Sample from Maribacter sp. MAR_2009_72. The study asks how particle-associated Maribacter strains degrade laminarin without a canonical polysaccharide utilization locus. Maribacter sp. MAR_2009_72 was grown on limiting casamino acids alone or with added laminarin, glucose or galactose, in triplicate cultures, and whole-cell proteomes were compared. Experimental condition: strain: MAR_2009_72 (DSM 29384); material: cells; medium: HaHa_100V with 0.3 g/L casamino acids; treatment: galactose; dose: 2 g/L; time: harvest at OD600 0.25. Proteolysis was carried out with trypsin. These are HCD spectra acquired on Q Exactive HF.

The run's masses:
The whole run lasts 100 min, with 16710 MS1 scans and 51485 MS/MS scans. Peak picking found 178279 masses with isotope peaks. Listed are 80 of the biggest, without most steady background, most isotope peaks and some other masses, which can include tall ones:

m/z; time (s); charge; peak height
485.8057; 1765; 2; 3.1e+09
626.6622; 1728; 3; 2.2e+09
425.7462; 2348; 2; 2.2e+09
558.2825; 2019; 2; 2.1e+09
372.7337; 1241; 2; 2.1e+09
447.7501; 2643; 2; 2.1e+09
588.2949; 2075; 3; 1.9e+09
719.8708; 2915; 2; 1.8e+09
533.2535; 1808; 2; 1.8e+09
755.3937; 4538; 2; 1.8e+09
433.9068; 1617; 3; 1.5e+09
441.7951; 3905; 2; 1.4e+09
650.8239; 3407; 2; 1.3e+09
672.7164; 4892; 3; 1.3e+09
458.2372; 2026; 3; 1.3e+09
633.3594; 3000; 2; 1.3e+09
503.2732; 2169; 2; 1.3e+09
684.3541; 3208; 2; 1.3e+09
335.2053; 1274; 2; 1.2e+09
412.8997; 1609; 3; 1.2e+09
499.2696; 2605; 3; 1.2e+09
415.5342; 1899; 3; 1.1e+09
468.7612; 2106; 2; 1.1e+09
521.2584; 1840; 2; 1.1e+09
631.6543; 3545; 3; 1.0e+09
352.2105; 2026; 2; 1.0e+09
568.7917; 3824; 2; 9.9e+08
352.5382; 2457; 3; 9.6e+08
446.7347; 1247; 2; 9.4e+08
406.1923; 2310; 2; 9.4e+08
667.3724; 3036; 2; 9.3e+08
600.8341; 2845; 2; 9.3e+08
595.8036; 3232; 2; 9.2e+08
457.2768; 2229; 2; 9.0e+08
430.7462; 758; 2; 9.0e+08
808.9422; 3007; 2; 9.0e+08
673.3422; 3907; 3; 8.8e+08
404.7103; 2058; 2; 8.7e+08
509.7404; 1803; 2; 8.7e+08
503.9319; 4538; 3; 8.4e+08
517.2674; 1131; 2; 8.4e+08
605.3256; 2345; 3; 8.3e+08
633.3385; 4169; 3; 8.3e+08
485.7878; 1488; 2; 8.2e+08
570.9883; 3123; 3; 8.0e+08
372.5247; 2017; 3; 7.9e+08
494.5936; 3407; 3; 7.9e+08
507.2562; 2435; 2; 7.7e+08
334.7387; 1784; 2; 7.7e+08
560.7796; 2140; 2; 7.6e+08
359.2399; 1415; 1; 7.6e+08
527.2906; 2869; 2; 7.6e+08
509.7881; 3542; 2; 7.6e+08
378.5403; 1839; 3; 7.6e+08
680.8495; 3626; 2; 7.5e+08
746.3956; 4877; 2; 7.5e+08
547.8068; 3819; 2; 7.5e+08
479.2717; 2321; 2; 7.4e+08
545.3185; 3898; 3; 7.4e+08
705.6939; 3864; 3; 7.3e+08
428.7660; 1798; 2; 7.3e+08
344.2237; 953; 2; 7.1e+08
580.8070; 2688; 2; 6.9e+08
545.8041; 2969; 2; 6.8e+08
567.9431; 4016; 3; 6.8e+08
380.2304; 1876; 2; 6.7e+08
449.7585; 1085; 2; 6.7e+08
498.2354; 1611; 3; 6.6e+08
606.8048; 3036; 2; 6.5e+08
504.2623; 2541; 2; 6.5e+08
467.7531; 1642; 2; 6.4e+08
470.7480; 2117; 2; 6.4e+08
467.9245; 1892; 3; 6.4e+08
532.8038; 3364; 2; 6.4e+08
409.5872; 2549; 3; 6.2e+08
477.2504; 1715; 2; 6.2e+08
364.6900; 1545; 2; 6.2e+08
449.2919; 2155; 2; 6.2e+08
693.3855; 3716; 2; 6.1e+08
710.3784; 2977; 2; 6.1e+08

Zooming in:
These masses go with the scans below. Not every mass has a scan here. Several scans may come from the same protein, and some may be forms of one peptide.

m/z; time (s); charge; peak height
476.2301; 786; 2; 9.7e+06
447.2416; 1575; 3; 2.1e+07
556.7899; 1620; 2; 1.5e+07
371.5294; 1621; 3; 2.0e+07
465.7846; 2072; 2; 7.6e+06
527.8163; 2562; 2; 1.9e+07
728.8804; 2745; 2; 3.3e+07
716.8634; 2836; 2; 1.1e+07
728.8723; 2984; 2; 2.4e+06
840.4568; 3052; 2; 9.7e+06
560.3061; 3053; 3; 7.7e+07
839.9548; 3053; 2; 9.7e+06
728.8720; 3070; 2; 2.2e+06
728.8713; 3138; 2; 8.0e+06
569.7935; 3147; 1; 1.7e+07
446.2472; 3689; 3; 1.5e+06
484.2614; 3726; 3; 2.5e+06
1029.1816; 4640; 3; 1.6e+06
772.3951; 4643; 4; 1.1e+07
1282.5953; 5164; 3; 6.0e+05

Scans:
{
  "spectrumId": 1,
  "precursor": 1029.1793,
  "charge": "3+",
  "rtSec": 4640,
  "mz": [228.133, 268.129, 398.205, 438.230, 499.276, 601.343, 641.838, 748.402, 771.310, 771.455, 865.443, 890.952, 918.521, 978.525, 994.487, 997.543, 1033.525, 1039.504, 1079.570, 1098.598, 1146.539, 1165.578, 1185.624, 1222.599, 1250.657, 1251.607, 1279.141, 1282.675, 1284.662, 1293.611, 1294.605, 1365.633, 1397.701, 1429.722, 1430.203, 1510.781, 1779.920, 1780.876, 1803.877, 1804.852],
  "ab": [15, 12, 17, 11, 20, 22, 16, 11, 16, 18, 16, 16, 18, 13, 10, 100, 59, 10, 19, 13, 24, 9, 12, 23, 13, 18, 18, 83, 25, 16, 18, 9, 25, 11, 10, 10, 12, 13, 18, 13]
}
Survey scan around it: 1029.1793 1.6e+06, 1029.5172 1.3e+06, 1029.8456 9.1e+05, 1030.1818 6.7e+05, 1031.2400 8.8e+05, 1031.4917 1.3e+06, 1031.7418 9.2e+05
What each peak is:
1039.504,y8
1251.607,y10 +PD
1365.633,y11 +N
994.487,y17^2+
1165.578,y20^2+ +NDI
1222.599,y21^2+ +N
1279.141,y22^2+ +I
1429.722,y25^2+ +STL
228.133,b2 +IN
1098.598,b10
398.205,b4-H2O
1250.657,b12-H2O
Top hit: INSTLINNDILGTLTHNPDEKLEDMFK
Confidence: strong

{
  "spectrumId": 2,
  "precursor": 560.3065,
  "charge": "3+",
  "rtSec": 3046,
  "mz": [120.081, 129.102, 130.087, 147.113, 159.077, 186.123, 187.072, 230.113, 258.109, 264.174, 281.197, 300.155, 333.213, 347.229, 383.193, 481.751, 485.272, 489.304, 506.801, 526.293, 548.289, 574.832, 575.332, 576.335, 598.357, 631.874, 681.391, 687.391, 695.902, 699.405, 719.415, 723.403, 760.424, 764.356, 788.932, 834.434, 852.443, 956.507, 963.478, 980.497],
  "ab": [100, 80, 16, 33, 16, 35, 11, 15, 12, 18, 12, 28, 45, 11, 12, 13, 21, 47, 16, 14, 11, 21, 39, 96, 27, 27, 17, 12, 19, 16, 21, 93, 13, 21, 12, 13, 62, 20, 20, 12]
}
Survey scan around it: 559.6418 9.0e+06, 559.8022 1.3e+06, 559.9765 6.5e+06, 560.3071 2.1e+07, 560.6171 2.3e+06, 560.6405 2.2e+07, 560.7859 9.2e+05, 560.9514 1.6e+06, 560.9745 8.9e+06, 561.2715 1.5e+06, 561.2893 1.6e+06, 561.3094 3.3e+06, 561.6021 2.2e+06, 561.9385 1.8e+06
What each peak is:
147.113,y1 +K
333.213,y3 +SV
489.304,y5 +GV
576.335,y6 +S
723.403,y7 +F
852.443,y8 +E
980.497,y9 +Q
186.123,b2 +GK
485.272,b5 +LGE
598.357,b6 +L
699.405,b7 +T
956.507,b9 +QE
129.102,y1-H2O
130.087,y1-NH3
834.434,y8-H2O
963.478,y9-NH3
481.751,y9-H2O^2+
281.197,b3-H2O
681.391,b7-H2O
159.077,int(GE-CO)
187.072,int(GE)
230.113,int(TQ)
258.109,int(QE)
300.155,int(LGE)
120.081,F immonium
Top hit: GKLGELTQEFSGVSVK
Confidence: very strong

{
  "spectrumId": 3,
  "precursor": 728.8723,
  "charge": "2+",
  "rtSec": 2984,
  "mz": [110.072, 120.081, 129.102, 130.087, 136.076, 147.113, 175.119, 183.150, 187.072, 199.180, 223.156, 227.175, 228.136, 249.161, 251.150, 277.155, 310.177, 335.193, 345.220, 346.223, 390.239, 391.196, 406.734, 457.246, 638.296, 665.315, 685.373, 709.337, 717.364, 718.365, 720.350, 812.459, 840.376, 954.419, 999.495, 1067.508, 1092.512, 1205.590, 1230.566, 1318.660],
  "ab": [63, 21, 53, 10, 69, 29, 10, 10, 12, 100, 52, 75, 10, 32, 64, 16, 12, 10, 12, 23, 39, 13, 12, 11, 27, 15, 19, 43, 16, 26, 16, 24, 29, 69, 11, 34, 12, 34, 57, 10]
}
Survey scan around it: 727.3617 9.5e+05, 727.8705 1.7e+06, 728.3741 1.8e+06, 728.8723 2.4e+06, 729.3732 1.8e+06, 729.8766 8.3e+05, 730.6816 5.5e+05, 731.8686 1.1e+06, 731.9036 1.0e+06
What each peak is:
147.113,y1 +K
335.193,y3 +ST
638.296,y6 +STN[+0.9840]
709.337,y7 +A
840.376,y8 +M
954.419,y9 +N
1067.508,y10 +L
1230.566,y11 +Y
227.175,b2 +II
390.239,b3 +Y
129.102,y1-H2O
130.087,y1-NH3
199.180,a2
228.136,int(LN)
249.161,int(IY-CO)
277.155,int(IY)
391.196,int(YLN)
136.076,Y immonium
Top hit: IIYLNMASTN[+0.9840]STK
Confidence: strong

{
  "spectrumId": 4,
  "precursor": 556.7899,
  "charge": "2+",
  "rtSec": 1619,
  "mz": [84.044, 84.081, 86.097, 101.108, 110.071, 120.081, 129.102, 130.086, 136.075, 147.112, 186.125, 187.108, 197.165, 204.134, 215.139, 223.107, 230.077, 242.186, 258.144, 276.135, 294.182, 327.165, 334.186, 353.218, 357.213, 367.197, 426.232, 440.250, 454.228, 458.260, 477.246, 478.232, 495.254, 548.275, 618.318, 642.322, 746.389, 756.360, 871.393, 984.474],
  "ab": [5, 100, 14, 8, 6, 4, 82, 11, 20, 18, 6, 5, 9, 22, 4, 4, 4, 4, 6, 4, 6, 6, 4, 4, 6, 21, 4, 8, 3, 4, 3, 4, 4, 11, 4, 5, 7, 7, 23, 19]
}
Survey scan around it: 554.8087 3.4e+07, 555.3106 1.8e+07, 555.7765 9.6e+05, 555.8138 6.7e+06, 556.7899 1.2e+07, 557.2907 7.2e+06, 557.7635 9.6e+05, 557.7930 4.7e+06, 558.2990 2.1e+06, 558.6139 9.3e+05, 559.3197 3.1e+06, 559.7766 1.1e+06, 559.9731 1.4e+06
What each peak is:
147.112,y1 +K
204.134,y2 +G
367.197,y3 +Y
495.254,y4 +Q
642.322,y5 +F
756.360,y6 +N
871.393,y7 +D
984.474,y8 +L
242.186,b2 +KL
357.213,b3 +D
618.318,b5 +NF
746.389,b6 +Q
129.102,y1-H2O
130.086,y1-NH3
186.125,y2-H2O
187.108,y2-NH3
477.246,y4-H2O
478.232,y4-NH3
454.228,b4-NH3
101.108,a1
548.275,p-NH3^2+
230.077,int(DN)
276.135,int(FQ)
84.044,Q-NH3 immonium
84.081,K-NH3 immonium
86.097,L/I immonium
120.081,F immonium
136.075,Y immonium
Top hit: KLDNFQYGK
Confidence: very strong
Protein: Glutamine cyclotransferase (SAMN05192545_1191, A0ABY0UA25, Maribacter dokdonensis)

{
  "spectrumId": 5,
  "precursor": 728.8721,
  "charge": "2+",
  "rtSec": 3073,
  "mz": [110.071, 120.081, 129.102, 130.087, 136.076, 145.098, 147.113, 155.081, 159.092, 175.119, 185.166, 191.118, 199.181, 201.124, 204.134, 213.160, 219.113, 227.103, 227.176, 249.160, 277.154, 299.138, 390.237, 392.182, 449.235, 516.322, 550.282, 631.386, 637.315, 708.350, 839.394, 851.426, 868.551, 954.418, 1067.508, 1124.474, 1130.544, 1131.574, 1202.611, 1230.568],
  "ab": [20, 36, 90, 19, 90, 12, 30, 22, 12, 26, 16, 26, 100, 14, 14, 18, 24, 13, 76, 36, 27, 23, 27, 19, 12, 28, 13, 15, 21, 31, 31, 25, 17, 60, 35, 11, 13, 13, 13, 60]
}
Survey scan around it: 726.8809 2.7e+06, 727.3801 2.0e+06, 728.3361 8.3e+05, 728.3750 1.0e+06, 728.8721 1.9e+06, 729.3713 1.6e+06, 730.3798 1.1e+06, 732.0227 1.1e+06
The same precursor as scan 3. A modification may sit on another residue here, which would move the fragments between the two sites. Recurring here: scan 3's b2, b3, y1, y9, y10 and y11.
What each peak is:
147.113,y1 +K
449.235,y4 +NST
550.282,y5 +T
637.315,y6 +S
708.350,y7 +A
839.394,y8 +M
954.418,y9 +N[+0.9840]
1067.508,y10 +L
1230.568,y11 +Y
227.176,b2 +II
390.237,b3 +Y
129.102,y1-H2O
130.087,y1-NH3
199.181,a2
249.160,int(IY-CO)
277.154,int(IY)
392.182,int(YLN[+0.9840])
136.076,Y immonium
Top hit: IIYLN[+0.9840]MASTNSTK
Confidence: very strong

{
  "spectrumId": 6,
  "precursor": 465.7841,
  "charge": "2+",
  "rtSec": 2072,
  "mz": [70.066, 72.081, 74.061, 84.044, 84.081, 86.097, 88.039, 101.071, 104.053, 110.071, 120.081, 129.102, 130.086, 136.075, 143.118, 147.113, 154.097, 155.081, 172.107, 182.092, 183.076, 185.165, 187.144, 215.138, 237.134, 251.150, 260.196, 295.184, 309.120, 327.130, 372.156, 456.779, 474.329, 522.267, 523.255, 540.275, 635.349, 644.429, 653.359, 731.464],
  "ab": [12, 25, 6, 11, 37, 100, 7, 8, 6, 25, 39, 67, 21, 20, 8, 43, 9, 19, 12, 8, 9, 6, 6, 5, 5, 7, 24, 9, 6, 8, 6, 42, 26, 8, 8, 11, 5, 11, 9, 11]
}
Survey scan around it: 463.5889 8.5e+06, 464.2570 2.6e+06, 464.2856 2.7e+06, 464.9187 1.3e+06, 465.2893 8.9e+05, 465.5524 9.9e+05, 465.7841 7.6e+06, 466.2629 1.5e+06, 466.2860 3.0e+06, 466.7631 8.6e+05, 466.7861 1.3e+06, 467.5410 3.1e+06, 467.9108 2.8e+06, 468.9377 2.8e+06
What each peak is:
147.113,y1 +K
260.196,y2 +L
474.329,y4 +TI
644.429,y6 +GI
731.464,y7 +S
129.102,y1-H2O
130.086,y1-NH3
182.092,b2-H2O
183.076,b2-NH3
327.130,b4-NH3
540.275,b6-H2O
653.359,b7-H2O
101.071,a1
172.107,a2
456.779,p-H2O^2+
187.144,int(IT-CO)
215.138,int(IT)
74.061,T immonium
84.044,Q-NH3 immonium
84.081,K-NH3 immonium
86.097,L/I immonium
Top hit: QASGITILK
Confidence: very strong

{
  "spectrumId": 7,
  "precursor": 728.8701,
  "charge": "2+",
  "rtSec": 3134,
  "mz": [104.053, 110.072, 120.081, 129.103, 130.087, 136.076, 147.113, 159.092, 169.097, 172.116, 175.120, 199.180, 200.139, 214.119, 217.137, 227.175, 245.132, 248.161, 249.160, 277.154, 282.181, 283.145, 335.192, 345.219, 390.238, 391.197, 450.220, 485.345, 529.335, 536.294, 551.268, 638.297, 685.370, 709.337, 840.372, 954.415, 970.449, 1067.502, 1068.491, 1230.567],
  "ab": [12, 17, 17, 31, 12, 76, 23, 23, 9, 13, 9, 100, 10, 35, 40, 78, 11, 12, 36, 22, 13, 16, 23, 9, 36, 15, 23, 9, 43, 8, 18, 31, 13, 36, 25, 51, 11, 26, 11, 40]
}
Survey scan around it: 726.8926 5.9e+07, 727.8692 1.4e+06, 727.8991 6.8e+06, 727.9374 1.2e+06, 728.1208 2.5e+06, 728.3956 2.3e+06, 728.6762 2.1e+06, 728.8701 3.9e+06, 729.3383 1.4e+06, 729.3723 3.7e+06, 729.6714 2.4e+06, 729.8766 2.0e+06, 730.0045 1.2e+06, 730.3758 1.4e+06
Same precursor as scan 5. A modification may sit on another residue here, which would move the fragments between the two sites. Recurring here: that scan's b2, b3, y1, y9, y10 and y11.
What each peak is:
147.113,y1 +K
248.161,y2 +T
335.192,y3 +S
450.220,y4 +N[+0.9840]
551.268,y5 +T
638.297,y6 +S
709.337,y7 +A
840.372,y8 +M
954.415,y9 +N
1067.502,y10 +L
1230.567,y11 +Y
227.175,b2 +II
390.238,b3 +Y
129.103,y1-H2O
130.087,y1-NH3
199.180,a2
249.160,int(IY-CO)
277.154,int(IY)
391.197,int(YLN)
104.053,M immonium
136.076,Y immonium
Top hit: IIYLNMASTN[+0.9840]STK
Confidence: very strong

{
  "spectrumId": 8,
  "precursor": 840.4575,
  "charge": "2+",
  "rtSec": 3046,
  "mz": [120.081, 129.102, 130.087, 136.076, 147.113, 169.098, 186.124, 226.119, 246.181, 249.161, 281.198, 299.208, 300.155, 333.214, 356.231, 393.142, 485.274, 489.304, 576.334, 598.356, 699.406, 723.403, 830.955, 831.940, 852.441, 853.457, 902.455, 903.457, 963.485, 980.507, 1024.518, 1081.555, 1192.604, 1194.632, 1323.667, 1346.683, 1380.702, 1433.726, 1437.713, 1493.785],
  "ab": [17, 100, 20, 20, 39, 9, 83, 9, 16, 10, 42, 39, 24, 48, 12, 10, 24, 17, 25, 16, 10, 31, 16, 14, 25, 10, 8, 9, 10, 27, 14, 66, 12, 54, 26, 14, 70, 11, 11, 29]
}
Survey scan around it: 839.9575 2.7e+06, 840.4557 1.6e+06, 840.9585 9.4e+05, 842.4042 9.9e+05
What each peak is:
147.113,y1 +K
246.181,y2 +V
333.214,y3 +S
489.304,y5 +GV
576.334,y6 +S
723.403,y7 +F
852.441,y8 +E
980.507,y9 +Q
1081.555,y10 +T
1194.632,y11 +L
1323.667,y12 +E
1380.702,y13 +G
1493.785,y14 +L
186.124,b2 +GK
299.208,b3 +L
356.231,b4 +G
485.274,b5 +E
598.356,b6 +L
699.406,b7 +T
1346.683,b13
1433.726,b14 +S
129.102,y1-H2O
130.087,y1-NH3
963.485,y9-NH3
169.098,b2-NH3
281.198,b3-H2O
830.955,p-H2O^2+
300.155,int(LGE)
120.081,F immonium
Top hit: GKLGELTQEFSGVSVK selected as M+1
Confidence: very strong

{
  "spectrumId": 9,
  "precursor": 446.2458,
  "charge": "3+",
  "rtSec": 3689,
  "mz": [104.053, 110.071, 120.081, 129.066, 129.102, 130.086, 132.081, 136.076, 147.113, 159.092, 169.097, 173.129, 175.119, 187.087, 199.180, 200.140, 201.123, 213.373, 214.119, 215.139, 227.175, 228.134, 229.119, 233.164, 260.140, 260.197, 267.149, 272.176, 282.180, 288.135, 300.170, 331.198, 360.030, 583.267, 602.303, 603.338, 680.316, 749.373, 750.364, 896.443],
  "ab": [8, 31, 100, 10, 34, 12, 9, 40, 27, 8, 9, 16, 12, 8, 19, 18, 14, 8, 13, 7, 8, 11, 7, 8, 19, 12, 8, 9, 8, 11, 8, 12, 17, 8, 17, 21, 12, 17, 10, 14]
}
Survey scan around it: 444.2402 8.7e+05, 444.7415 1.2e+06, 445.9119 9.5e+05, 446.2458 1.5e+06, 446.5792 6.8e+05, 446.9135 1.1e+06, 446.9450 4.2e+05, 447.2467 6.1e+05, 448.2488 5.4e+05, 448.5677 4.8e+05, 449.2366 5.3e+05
What each peak is:
147.113,y1 +K
602.303,y5
749.373,y6 +F
896.443,y7 +F
214.119,b2 +VN
129.102,y1-H2O
130.086,y1-NH3
110.071,H immonium
120.081,F immonium
Top hit: VNLLFFGNFHK selected as M+1
Confidence: very strong
Protein: HD domain-containing protein (SAMN05192545_3832, A0ABY0UZX8, Maribacter dokdonensis)

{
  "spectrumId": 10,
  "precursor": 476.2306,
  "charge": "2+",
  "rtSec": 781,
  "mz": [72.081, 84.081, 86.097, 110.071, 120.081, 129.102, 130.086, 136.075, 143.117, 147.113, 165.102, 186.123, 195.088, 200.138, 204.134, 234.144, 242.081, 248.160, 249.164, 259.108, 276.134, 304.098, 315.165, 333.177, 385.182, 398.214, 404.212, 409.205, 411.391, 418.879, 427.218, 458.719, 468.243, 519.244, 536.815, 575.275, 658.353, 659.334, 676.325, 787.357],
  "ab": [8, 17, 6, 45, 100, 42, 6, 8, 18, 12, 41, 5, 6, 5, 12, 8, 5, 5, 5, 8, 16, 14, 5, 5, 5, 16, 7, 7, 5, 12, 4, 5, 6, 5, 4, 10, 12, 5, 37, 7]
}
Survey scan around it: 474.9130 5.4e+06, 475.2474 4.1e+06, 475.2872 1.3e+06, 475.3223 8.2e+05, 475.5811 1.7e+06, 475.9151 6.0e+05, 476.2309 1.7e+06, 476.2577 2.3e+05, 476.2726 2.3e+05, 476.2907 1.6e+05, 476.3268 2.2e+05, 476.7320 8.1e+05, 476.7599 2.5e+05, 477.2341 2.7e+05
What each peak is:
147.113,y1 +K
204.134,y2 +G
333.177,y3 +E
404.212,y4 +A
575.275,y6 +GN
676.325,y7 +T
276.134,b2 +FQ
129.102,y1-H2O
130.086,y1-NH3
186.123,y2-H2O
315.165,y3-H2O
787.357,y8-NH3
259.108,b2-NH3
84.081,K-NH3 immonium
120.081,F immonium
Top hit: FQTGNAEGK
Confidence: very strong

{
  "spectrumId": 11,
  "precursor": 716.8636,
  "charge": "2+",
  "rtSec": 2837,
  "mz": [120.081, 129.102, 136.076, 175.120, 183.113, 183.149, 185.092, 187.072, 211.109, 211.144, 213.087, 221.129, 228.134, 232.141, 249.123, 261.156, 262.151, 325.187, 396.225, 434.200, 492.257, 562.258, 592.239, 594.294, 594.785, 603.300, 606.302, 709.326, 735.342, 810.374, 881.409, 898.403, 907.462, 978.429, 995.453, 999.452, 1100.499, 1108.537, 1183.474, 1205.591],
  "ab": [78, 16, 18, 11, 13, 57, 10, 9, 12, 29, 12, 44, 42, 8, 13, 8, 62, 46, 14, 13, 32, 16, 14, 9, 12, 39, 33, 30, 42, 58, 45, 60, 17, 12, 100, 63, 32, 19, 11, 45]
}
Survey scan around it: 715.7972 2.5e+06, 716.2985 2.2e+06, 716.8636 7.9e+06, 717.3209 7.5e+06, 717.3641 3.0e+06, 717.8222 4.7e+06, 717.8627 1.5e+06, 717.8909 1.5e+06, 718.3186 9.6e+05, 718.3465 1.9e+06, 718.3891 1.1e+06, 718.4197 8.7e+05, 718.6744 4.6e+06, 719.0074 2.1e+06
What each peak is:
175.120,y1 +R
262.151,y2 +S
434.200,y4 +GD
562.258,y5 +Q
709.326,y6 +F
810.374,y7 +T
881.409,y8 +A
995.453,y9 +N
1108.537,y10 +L
1205.591,y11 +P
603.300,y11^2+
228.134,b2 +LN
325.187,b3 +P
978.429,y9-NH3
594.294,y11-H2O^2+
594.785,y11-NH3^2+
211.109,b2-NH3
183.149,int(PL-CO)
211.144,int(PL)
221.129,int(TF-CO)
249.123,int(TF)
396.225,int(PLNA)
120.081,F immonium
Top hit: LNPLNATFQGDSR
Confidence: very strong
Looks chimeric with: ADFTTYENPYGR/2 at m/z 717.32, with b2 187.072, y2 232.141, y4 492.257, y5 606.302, y6 735.342, y7 898.403, y8 999.452, y9 1100.499

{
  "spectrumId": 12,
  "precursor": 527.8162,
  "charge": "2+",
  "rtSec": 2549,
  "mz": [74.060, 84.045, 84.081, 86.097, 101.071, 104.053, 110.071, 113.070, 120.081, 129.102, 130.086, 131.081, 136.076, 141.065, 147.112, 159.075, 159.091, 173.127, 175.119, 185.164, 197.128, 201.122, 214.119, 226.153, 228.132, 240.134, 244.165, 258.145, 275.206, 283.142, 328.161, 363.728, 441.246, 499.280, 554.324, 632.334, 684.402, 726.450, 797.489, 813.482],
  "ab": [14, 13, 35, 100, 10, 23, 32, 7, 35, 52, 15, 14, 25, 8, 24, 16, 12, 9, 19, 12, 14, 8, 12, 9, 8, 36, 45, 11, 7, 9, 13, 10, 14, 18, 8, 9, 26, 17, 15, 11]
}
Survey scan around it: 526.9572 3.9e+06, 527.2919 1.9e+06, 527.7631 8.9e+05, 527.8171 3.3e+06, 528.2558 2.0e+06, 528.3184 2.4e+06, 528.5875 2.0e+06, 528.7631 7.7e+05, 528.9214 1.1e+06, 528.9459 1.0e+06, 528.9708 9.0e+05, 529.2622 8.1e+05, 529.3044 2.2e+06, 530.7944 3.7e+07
What each peak is:
147.112,y1 +K
244.165,y2 +P
684.402,y6
797.489,y7 +L
159.075,b2 +GT
258.145,b3 +V
129.102,y1-H2O
130.086,y1-NH3
226.153,y2-H2O
141.065,b2-H2O
240.134,b3-H2O
131.081,a2
173.127,int(TV-CO)
201.122,int(TV)
214.119,int(NV)
228.132,int(LN)
328.161,int(NVN)
441.246,int(LNVN)
74.060,T immonium
84.081,K-NH3 immonium
86.097,L/I immonium
Top hit: GTVLNVNIPK
Confidence: very strong

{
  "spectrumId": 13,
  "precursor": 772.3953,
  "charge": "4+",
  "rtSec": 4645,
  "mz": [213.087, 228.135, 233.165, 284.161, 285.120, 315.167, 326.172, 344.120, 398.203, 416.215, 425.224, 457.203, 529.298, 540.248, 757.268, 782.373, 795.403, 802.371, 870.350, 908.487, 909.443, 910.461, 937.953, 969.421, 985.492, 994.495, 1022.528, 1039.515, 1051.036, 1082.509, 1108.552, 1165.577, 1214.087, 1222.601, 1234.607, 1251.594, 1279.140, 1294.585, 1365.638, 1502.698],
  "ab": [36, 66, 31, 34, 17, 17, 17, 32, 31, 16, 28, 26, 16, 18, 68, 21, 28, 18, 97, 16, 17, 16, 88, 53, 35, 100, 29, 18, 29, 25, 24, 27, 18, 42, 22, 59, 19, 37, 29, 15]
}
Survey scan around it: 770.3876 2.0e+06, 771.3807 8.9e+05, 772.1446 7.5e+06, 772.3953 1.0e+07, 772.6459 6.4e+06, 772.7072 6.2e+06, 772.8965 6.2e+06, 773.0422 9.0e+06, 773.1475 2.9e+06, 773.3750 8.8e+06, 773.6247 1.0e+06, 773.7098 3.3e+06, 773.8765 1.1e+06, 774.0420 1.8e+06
What each peak is:
425.224,y3 +MFK
540.248,y4 +D
782.373,y6 +LE
1039.515,y8 +EK
1251.594,y10 +PD
1365.638,y11 +N
1502.698,y12 +H
802.371,y13^2+ +T
909.443,y15^2+ +TL
937.953,y16^2+ +G
994.495,y17^2+ +L
1051.036,y18^2+ +I
1108.552,y19^2+ +D
1165.577,y20^2+ +N
1222.601,y21^2+ +N
1279.140,y22^2+ +I
228.135,b2 +IN
315.167,b3 +S
416.215,b4 +T
529.298,b5 +L
985.492,b9
1214.087,y21-NH3^2+
398.203,b4-H2O
213.087,int(PD)
344.120,int(NND)
457.203,int(INND)
Top hit: INSTLINNDILGTLTHNPDEKLEDMFK selected as M+1
Confidence: very strong

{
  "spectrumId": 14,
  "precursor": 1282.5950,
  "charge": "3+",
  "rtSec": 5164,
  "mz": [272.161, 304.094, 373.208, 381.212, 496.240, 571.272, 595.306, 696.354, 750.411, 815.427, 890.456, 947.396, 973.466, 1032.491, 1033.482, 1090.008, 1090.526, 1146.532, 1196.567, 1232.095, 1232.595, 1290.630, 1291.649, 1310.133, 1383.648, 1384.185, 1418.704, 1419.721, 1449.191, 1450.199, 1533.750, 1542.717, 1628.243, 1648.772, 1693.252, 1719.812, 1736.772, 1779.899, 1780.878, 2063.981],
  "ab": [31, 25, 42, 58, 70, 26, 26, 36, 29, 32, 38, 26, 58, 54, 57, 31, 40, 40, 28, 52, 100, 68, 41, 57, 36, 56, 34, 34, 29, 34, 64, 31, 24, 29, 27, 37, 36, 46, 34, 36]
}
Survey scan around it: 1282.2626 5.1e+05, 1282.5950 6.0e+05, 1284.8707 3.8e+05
What each peak is: -
Top hit: unknown

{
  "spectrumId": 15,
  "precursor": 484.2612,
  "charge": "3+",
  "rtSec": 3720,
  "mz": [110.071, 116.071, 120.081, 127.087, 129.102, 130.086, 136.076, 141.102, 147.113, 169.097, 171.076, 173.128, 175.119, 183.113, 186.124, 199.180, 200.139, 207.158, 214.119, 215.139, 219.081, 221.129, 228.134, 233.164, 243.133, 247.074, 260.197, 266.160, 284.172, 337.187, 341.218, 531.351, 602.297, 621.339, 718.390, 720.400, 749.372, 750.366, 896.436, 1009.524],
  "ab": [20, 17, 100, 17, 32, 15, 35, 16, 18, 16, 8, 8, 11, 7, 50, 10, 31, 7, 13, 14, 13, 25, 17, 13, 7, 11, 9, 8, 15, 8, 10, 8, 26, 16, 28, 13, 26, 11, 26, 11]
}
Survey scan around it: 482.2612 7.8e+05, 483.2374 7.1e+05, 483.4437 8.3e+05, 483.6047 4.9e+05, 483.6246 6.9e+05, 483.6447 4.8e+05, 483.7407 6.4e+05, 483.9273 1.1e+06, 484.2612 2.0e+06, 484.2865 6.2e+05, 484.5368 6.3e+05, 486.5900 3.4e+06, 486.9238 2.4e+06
What each peak is:
147.113,y1 +K
284.172,y2 +H
602.297,y5 +GNF
749.372,y6 +F
896.436,y7 +F
1009.524,y8 +L
214.119,b2 +NV
129.102,y1-H2O
130.086,y1-NH3
266.160,y2-H2O
186.124,a2
200.139,int(NL-CO)
228.134,int(NL)
341.218,int(NLL)
110.071,H immonium
120.081,F immonium
Top hit: NVNLLFFGNFHK selected as M+1
Confidence: very strong
Protein: HD domain-containing protein (SAMN05192545_3832, A0ABY0UZX8, Maribacter dokdonensis)

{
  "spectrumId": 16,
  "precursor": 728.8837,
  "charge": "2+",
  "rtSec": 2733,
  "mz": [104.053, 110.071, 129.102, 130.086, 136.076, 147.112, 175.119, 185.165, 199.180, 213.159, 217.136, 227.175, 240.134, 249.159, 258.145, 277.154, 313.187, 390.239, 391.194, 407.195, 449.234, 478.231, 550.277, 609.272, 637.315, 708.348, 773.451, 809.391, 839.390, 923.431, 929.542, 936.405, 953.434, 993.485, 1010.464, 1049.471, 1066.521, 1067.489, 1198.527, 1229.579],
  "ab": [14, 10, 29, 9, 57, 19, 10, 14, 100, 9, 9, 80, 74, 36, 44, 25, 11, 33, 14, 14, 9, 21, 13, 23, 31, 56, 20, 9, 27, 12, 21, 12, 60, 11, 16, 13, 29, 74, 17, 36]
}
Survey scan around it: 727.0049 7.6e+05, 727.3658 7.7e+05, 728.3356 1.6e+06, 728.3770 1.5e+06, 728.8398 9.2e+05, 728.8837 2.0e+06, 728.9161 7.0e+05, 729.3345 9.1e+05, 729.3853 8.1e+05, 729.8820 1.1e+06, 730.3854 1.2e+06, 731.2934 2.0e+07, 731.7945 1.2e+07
What each peak is:
147.112,y1 +K
449.234,y4 +NST
550.277,y5 +T
637.315,y6 +S
708.348,y7 +A
839.390,y8 +M
953.434,y9 +N
1066.521,y10 +L
1229.579,y11 +Y
227.175,b2 +II
390.239,b3 +Y
129.102,y1-H2O
130.086,y1-NH3
936.405,y9-NH3
199.180,a2
249.159,int(IY-CO)
277.154,int(IY)
391.194,int(YLN)
104.053,M immonium
136.076,Y immonium
Top hit: IIYLNMASTNSTK selected as M+1
Confidence: very strong

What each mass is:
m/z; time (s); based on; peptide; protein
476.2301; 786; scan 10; FQTGNAEGK; -
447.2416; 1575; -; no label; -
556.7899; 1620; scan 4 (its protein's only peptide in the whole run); KLDNFQYGK; Glutamine cyclotransferase (A0ABY0UA25) (rests on one peptide)
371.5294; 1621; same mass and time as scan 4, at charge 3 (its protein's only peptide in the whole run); KLDNFQYGK; Glutamine cyclotransferase (A0ABY0UA25) (rests on one peptide)
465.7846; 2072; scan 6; QASGITILK; -
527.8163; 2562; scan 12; GTVLNVNIPK; -
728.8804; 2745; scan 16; IIYLNMASTNSTK selected as M+1; -
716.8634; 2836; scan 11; LNPLNATFQGDSR; -
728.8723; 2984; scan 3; IIYLNMASTN[+0.9840]STK; -
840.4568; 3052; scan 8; GKLGELTQEFSGVSVK selected as M+1; -
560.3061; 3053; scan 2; GKLGELTQEFSGVSVK; -
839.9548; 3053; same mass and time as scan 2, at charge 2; GKLGELTQEFSGVSVK; -
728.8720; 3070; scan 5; IIYLN[+0.9840]MASTNSTK; -
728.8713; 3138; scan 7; IIYLNMASTN[+0.9840]STK; -
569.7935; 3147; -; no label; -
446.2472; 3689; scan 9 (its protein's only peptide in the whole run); VNLLFFGNFHK selected as M+1; HD domain-containing protein (A0ABY0UZX8) (rests on one peptide)
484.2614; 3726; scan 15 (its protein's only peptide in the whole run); NVNLLFFGNFHK selected as M+1; HD domain-containing protein (A0ABY0UZX8) (rests on one peptide)
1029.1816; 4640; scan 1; INSTLINNDILGTLTHNPDEKLEDMFK; -
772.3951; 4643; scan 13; INSTLINNDILGTLTHNPDEKLEDMFK selected as M+1; -
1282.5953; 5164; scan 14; no label; -

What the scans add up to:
- Scans 9 and 15: 2 peptides of HD domain-containing protein (SAMN05192545_3832, A0ABY0UZX8, Maribacter dokdonensis). These scans cover residues 312-323 of its 405 residues.